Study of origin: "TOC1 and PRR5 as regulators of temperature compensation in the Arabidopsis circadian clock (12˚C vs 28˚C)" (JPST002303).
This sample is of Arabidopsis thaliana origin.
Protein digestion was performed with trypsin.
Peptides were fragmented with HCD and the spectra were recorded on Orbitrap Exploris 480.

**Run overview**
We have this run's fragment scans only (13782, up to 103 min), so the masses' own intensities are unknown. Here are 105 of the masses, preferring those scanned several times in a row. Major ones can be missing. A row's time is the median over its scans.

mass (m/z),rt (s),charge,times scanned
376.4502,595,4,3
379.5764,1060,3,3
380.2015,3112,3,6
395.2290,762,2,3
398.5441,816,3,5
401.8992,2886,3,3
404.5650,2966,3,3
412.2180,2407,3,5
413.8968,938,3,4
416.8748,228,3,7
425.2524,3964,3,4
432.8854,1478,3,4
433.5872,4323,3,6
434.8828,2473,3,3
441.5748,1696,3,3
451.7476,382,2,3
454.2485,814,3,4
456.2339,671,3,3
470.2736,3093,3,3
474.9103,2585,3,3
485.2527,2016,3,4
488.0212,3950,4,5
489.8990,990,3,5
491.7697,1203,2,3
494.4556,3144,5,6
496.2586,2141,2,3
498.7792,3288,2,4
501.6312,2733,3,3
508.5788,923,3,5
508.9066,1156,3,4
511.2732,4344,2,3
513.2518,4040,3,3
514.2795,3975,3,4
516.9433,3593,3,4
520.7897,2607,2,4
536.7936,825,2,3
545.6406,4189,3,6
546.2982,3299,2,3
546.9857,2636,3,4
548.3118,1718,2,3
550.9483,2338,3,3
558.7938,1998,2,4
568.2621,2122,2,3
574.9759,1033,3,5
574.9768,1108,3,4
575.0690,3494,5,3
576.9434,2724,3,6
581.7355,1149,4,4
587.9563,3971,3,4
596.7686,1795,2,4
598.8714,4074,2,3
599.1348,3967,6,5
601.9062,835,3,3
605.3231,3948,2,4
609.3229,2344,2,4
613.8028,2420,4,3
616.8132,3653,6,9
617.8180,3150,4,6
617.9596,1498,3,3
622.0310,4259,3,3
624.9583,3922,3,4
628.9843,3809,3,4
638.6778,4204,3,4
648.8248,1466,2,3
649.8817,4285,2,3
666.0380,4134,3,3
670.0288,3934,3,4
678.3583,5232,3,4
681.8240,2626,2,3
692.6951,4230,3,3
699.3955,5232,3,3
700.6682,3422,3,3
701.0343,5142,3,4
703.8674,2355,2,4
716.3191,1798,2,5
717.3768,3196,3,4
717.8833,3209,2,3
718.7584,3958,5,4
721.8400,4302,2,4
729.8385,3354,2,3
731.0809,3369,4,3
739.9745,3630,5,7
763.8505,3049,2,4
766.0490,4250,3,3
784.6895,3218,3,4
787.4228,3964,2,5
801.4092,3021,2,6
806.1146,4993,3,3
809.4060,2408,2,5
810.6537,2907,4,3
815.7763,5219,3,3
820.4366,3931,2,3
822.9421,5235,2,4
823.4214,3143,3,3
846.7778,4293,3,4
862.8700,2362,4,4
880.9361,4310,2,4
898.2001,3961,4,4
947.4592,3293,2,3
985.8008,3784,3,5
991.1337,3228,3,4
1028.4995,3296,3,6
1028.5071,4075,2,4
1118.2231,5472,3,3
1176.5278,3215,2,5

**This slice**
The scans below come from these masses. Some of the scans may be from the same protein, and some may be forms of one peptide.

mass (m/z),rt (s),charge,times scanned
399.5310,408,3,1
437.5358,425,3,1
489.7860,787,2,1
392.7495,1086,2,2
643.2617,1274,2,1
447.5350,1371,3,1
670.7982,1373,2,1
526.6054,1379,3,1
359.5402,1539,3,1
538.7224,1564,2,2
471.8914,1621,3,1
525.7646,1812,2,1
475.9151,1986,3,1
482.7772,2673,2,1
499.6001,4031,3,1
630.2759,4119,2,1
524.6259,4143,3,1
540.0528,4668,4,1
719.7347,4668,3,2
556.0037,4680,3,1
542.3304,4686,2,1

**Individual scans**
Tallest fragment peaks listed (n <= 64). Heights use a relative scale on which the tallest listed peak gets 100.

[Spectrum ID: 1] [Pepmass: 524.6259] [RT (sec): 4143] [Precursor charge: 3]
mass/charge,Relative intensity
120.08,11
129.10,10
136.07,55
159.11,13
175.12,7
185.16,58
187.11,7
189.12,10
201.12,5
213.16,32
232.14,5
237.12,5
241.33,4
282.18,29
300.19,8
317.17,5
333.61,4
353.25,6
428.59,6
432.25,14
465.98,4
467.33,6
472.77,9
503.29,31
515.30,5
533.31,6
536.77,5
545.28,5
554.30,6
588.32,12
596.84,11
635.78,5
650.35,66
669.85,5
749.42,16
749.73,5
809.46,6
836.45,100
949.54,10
Assignments: no ion series assigned
Putative peptide: no reliable match

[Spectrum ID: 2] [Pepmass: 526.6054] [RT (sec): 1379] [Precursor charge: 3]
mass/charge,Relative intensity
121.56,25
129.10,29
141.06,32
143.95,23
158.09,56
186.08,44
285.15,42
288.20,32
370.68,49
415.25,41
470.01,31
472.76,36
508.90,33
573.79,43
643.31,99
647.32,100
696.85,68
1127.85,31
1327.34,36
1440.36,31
Assignments: 288.20 = y2, 415.25 = y6^2, 472.76 = y7^2, 573.79 = y9^2, 647.32 = y10^2, 696.85 = y11^2, 186.08 = b2, 285.15 = b3, 158.09 = a2
Putative peptide: NAVFSDDKRQELR (0.90)
Protein: Uncharacterized protein T18B22.90 (T18B22.90, Q9M1N5)

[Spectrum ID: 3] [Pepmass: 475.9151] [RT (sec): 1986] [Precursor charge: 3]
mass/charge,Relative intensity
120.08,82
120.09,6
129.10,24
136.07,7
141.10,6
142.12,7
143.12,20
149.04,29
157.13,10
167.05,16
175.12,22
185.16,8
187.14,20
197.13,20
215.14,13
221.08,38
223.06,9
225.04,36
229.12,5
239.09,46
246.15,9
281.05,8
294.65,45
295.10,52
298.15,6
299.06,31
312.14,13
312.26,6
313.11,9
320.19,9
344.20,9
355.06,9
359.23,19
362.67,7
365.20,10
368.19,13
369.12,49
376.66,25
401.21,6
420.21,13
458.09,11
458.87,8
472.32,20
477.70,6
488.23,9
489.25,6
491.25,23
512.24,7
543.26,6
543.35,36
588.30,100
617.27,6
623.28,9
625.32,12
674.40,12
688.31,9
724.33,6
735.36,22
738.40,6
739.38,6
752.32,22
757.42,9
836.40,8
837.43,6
Assignments: 175.12 = y1, 246.15 = y2, 359.23 = y3, 472.32 = y4, 543.35 = y5, 674.40 = y6, 365.20 = b3, 623.28 = b5, 312.14 = b5^2, 752.32 = b6, 376.66 = b6^2, 477.70 = b8^2, 229.12 = y2-NH3, 724.33 = a6
Putative peptide: ARHEEEMALLAR (0.99)
Protein: Splicing factor Cactin (CTN, F4I2J8)

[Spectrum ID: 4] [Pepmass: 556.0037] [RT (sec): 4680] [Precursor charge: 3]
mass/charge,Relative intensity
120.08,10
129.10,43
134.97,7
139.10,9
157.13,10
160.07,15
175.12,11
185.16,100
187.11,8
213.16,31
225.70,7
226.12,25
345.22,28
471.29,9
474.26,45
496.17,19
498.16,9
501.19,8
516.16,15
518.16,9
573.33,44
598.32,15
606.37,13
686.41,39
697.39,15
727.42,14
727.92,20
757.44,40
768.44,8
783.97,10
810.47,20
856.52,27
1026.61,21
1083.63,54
Assignments: 175.12 = y1, 345.22 = y3, 474.26 = y4, 573.33 = y5, 686.41 = y6, 757.44 = y7, 856.52 = y8, 1026.61 = y10, 1083.63 = y11, 606.37 = y12^2, 727.42 = y15^2, 783.97 = y16^2, 213.16 = b2, 697.39 = b8, 810.47 = b9, 185.16 = a2, 727.92 = y15^2 isotope
Putative peptide: VIGANKGGLVALVEGLR (0.99)
Protein: Small ribosomal subunit protein bS1c (RPS1, Q93VC7)

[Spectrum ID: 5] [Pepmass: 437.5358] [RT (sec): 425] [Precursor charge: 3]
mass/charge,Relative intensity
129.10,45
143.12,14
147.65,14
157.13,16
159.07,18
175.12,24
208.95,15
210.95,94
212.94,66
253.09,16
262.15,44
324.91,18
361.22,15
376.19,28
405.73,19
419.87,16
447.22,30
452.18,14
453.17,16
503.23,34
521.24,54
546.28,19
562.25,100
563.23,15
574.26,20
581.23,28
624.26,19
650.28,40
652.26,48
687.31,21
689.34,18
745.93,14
Assignments: 175.12 = y1, 262.15 = y2, 361.22 = y3, 521.24 = y4, 650.28 = y5, 503.23 = b4
Putative peptide: RTMNASEC(cam)VSR (0.99)
Protein: Heat shock 70 kDa protein 14 (HSP70-14, Q9S7C0) (or a close relative)

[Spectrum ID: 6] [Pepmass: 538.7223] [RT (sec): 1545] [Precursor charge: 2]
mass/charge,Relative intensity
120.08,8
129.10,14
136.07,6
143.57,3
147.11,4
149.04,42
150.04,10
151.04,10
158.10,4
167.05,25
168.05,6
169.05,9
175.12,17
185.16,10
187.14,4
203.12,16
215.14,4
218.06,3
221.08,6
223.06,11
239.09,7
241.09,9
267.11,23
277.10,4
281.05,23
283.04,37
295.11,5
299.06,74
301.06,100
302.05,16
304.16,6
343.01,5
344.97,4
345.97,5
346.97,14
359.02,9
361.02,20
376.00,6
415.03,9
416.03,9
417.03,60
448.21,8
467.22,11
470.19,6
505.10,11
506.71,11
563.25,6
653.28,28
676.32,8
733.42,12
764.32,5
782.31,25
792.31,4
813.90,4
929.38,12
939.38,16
Assignments: 175.12 = y1, 304.16 = y2, 467.22 = y3, 653.28 = y5, 782.31 = y6, 929.38 = y7, 295.11 = b2, 764.32 = y6-H2O, 277.10 = b2-H2O, 267.11 = a2, 506.71 = precursor-CH4SO^2, 120.08 = immonium F, 136.07 = immonium Y
Putative peptide: M(ox)FEDAYER (0.99)
Protein: Small ribosomal subunit protein bS1c (RPS1, Q93VC7)

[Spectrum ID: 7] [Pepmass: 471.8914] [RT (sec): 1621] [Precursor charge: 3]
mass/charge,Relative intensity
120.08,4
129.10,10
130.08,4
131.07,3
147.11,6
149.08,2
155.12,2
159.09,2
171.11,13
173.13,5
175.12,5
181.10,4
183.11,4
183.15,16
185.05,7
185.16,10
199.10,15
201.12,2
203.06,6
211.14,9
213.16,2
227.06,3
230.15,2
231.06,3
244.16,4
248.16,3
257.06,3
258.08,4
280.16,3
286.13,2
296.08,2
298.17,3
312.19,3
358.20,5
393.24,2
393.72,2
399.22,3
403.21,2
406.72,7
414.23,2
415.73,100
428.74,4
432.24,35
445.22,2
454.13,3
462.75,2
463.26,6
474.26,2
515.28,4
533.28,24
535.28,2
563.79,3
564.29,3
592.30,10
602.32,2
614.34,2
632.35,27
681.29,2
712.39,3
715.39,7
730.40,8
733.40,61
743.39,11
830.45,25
Assignments: 175.12 = y1, 535.28 = y10^2, 563.79 = y11^2, 592.30 = y12^2, 231.06 = b2, 203.06 = a2, 159.09 = immonium W, 564.29 = y11^2 isotope
Putative peptide: DDGGGNRGPGVAWR (0.90)
Protein: Plant UBX domain-containing protein 10 (PUX10, Q9M0N1)
Further peaks fit a co-eluting peptide: LPTVTPSTK [z=2] - 147.11 = y1, 211.14 = b2, 248.16 = y2, 312.19 = b3, 432.24 = y4, 533.28 = y5, 632.35 = y6, 733.40 = y7, 830.45 = y8

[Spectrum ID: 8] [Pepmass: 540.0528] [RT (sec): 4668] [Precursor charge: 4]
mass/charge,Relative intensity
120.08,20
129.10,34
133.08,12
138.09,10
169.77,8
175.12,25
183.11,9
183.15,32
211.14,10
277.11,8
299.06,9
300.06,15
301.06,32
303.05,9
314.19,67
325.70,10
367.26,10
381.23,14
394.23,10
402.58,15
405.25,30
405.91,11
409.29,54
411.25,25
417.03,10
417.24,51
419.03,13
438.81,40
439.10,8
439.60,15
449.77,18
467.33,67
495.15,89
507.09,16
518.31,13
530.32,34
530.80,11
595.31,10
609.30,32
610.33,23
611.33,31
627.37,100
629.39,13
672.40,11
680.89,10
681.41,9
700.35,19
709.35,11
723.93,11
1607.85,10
Assignments: 175.12 = y1, 417.24 = y3, 530.32 = y4, 627.37 = y5, 314.19 = y5^2, 609.30 = b10^2, 405.25 = y7-H2O^2, 700.35 = b12-H2O^2, 129.10 = a2, 120.08 = immonium F
Putative peptide: GVIKREEFEEISIPILER (0.90)
Protein: Heat shock 70 kDa protein 14 (HSP70-14, Q9S7C0) (or a close relative)

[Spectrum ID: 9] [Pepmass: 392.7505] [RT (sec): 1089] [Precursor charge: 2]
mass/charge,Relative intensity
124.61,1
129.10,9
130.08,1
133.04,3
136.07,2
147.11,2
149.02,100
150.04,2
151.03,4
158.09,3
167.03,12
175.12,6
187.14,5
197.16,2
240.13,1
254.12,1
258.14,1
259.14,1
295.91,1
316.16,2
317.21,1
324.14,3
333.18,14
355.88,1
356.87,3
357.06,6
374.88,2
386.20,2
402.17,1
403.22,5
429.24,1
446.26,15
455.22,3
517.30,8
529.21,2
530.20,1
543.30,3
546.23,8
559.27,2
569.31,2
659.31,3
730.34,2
Assignments: 147.11 = y1, 317.21 = y3, 446.26 = y4, 543.30 = y5, 129.10 = y1-H2O, 130.08 = y1-NH3, 429.24 = y4-NH3
Putative peptide: KLPEIGK (0.90)
Protein: Sec-independent protein translocase protein TATA, chloroplastic (TATA, Q9LKU2)

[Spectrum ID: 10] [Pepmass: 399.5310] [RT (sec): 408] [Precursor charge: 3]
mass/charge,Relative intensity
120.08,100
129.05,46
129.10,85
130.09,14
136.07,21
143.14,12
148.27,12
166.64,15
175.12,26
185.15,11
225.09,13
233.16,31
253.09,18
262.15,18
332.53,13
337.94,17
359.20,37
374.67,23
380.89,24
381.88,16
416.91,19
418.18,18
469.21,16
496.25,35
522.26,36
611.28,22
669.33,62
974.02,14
Assignments: 175.12 = y1, 262.15 = y2, 359.20 = y3, 496.25 = y4, 611.28 = y5, 374.67 = y6^2, 418.18 = y7^2, 233.16 = a2, 120.08 = immonium F
Putative peptide: FITSHDHPSR (0.99)
Protein: Uncharacterized protein T18B22.90 (T18B22.90, Q9M1N5)

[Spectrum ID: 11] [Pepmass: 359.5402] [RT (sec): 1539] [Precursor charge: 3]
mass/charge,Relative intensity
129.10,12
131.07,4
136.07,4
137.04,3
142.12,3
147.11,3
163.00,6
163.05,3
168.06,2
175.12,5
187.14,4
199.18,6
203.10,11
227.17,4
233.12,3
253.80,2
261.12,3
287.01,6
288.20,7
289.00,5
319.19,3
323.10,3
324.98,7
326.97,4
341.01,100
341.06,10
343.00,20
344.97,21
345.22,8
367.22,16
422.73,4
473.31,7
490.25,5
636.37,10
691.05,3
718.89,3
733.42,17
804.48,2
Assignments: 175.12 = y1, 288.20 = y2, 345.22 = y3, 473.31 = y4, 636.37 = y5, 733.42 = y6, 367.22 = y6^2, 422.73 = y7-H2O^2, 187.14 = a2, 136.07 = immonium Y
Putative peptide: LTEPYKGIR (0.99)
Protein: ADP,ATP carrier protein 2, mitochondrial (AAC2, P40941)

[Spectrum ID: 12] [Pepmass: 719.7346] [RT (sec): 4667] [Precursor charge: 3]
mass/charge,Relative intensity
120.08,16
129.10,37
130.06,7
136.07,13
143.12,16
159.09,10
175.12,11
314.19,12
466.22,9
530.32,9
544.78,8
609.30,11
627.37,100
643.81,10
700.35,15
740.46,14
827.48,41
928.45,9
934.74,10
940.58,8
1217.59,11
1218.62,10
The same neutral mass as scan 8, at another charge and at about the same time. Shared peaks include that scan's b10^2, y1, y4, y5 and y5^2.
Assignments: 175.12 = y1, 530.32 = y4, 627.37 = y5, 314.19 = y5^2, 740.46 = y6, 827.48 = y7, 940.58 = y8, 544.78 = b9^2, 1217.59 = b10, 609.30 = b10^2, 700.35 = b12-H2O^2, 129.10 = a2, 120.08 = immonium F
Putative peptide: GVIKREEFEEISIPILER (0.90)
Protein: Heat shock 70 kDa protein 14 (HSP70-14, Q9S7C0) (or a close relative)

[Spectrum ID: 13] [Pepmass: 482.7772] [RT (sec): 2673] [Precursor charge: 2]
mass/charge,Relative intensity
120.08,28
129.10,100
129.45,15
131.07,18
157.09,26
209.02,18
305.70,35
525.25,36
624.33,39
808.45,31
Assignments: 624.33 = y6, 808.45 = y8, 157.09 = b2, 129.10 = a2, 120.08 = immonium F
Putative peptide: GVALVSGFSK (0.60)
Protein: von Willebrand factor, type A (C24_LOCUS21976, A0A5S9Y4D8), if the peptide is right

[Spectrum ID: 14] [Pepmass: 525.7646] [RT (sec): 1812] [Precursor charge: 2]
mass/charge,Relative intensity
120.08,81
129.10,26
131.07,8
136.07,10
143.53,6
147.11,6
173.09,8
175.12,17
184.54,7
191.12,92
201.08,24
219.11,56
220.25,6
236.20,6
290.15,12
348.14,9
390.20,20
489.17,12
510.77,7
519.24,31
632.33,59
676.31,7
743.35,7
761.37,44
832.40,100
Assignments: 175.12 = y1, 390.20 = y3, 519.24 = y4, 632.33 = y5, 761.37 = y6, 832.40 = y7, 219.11 = b2, 290.15 = b3, 743.35 = y6-H2O, 191.12 = a2, 173.09 = internal AE-CO, 201.08 = internal AE, 120.08 = immonium F
Putative peptide: AFAELESQR (0.99)
Protein: FRIGIDA-like protein 3 (FRL3, Q67ZB3)

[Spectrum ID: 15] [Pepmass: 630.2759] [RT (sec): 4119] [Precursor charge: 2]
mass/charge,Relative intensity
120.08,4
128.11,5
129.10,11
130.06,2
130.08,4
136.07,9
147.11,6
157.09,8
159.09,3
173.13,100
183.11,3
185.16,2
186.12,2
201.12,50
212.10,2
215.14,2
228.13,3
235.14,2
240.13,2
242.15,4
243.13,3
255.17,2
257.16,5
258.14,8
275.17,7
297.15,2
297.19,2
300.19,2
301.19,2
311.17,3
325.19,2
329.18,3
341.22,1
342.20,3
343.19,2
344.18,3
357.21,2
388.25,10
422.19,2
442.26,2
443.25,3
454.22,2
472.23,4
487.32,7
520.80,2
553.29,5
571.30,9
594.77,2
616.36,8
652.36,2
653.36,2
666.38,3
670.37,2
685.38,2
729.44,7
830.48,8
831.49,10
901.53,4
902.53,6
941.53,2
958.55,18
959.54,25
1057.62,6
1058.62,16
Assignments: no ion series assigned
Putative peptide: unidentified

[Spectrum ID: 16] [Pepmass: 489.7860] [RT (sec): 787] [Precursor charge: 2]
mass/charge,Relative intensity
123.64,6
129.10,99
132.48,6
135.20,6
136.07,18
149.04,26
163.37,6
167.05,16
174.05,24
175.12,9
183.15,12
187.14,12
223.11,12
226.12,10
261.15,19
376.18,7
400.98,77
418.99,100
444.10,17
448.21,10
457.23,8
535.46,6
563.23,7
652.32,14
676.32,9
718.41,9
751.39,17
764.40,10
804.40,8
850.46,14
Assignments: 261.15 = y2, 376.18 = y3, 652.32 = y5, 751.39 = y6, 850.46 = y7, 718.41 = b6, 129.10 = y1-H2O, 136.07 = immonium Y
Putative peptide: KVVYLDNK (0.99)
Protein: Uncharacterized protein T18B22.90 (T18B22.90, Q9M1N5)

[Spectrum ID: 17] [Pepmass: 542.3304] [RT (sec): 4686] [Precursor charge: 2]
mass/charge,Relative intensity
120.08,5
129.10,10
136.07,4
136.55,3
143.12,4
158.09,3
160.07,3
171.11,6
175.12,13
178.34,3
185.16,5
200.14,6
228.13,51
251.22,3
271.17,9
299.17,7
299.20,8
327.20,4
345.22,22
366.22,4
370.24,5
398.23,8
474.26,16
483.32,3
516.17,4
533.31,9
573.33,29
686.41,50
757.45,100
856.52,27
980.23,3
Against scan 4, the neutral mass is about 582.34 Da lighter. The peaks in common include that scan's y1, y3, y4, y5, y6, y7 and y8. Moved by the same mass: that scan's b9 to 228.13 (b3 here).
Assignments: 175.12 = y1, 345.22 = y3, 474.26 = y4, 573.33 = y5, 686.41 = y6, 757.45 = y7, 856.52 = y8, 228.13 = b3, 327.20 = b4, 398.23 = b5, 158.09 = y1-NH3, 271.17 = y2-NH3, 200.14 = a3, 299.20 = a4, 370.24 = a5, 143.12 = internal GL-CO, 171.11 = internal GL
Putative peptide: GGLVALVEGLR (0.99)
Protein: Small ribosomal subunit protein bS1c (RPS1, Q93VC7)

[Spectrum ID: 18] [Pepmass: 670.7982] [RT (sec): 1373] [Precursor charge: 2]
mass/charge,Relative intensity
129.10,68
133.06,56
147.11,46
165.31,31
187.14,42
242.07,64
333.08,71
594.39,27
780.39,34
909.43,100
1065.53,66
Assignments: 147.11 = y1, 780.39 = y7, 909.43 = y8, 1065.53 = y10, 333.08 = b3, 129.10 = y1-H2O
Putative peptide: DC(cam)GVESFGADRK (0.90)
Protein: Pyruvate dehydrogenase E1 component subunit alpha-2, mitochondrial (IAR4, Q8H1Y0)

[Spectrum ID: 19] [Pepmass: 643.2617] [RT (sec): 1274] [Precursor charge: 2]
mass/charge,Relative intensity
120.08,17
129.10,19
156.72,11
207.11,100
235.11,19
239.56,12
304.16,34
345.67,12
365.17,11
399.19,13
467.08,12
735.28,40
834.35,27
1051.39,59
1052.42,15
Assignments: 304.16 = y2, 735.28 = y6, 834.35 = y7, 1051.39 = y9, 235.11 = b2, 207.11 = a2, 120.08 = immonium F
Putative peptide: SFGC(cam)VNDSDER (0.90)
Protein: Uncharacterized protein T18B22.90 (T18B22.90, Q9M1N5)

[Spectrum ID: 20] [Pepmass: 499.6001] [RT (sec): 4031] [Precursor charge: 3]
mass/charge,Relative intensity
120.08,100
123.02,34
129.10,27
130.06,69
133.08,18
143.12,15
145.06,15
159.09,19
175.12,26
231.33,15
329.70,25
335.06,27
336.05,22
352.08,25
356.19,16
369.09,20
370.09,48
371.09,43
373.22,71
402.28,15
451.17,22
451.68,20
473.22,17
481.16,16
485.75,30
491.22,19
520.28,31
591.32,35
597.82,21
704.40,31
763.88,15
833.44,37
Assignments: 175.12 = y1, 373.22 = y3, 520.28 = y4, 591.32 = y5, 704.40 = y6, 833.44 = y7, 485.75 = y8^2, 356.19 = y3-NH3, 145.06 = a2, 120.08 = immonium F
Putative peptide: DGLQLHELAFPTR (0.99)
Protein: Glutamate synthase 1 [NADH], chloroplastic (GLT1, Q9LV03)

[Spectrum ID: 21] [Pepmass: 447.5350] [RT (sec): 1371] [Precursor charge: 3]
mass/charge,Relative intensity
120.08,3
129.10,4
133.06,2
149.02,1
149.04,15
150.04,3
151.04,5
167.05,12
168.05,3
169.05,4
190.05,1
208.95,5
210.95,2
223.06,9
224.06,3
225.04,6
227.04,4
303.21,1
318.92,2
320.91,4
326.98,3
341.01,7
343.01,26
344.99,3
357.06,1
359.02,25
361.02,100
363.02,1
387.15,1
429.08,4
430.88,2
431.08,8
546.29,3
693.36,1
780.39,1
Assignments: 303.21 = y2, 546.29 = y5, 693.36 = y6, 780.39 = y7, 129.10 = y1-H2O, 120.08 = immonium F
Putative peptide: DC(cam)GVESFGADRK (0.90)
Protein: Pyruvate dehydrogenase E1 component subunit alpha-2, mitochondrial (IAR4, Q8H1Y0)

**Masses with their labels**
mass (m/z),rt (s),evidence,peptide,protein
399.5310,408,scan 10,FITSHDHPSR,T18B22.90
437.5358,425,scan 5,RTMNASEC(cam)VSR,HSP70-14 (or a close relative)
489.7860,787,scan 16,KVVYLDNK,T18B22.90
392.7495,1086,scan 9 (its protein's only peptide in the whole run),KLPEIGK,TATA (rests on one peptide)
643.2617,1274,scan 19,SFGC(cam)VNDSDER,T18B22.90
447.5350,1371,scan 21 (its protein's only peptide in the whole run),DC(cam)GVESFGADRK,IAR4 (rests on one peptide)
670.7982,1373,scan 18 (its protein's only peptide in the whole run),DC(cam)GVESFGADRK,IAR4 (rests on one peptide)
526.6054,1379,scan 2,NAVFSDDKRQELR,T18B22.90
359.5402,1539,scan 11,LTEPYKGIR,AAC2
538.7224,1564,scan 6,M(ox)FEDAYER,RPS1
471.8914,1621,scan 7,DDGGGNRGPGVAWR,PUX10
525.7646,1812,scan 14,AFAELESQR,FRL3
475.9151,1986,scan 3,ARHEEEMALLAR,CTN
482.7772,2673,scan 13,GVALVSGFSK (uncertain),"von Willebrand factor, type A (A0A5S9Y4D8), if the peptide is right"
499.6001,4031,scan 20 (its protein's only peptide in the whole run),DGLQLHELAFPTR,GLT1 (rests on one peptide)
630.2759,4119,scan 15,unknown,-
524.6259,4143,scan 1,unknown,-
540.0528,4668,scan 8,GVIKREEFEEISIPILER,HSP70-14 (or a close relative)
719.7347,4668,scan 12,GVIKREEFEEISIPILER,HSP70-14 (or a close relative)
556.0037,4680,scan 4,VIGANKGGLVALVEGLR,RPS1
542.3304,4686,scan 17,GGLVALVEGLR,RPS1

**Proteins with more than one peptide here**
- Scans 2, 10, 16 and 19: 4 peptides of Uncharacterized protein T18B22.90 (T18B22.90, Q9M1N5). These scans cover residues 114-123, 214-224, 386-393 and 448-460 of its 1176 residues.
- Scans 4, 6 and 17: 3 peptides of Small ribosomal subunit protein bS1c (RPS1, Q93VC7). These scans cover residues 62-69 and 194-210 of its 416 residues.
- Scans 5, 8 and 12: 2 peptides of Heat shock 70 kDa protein 14 (HSP70-14, Q9S7C0). These scans cover residues 296-313 and 361-371 of its 831 residues. Each could also come from a close relative.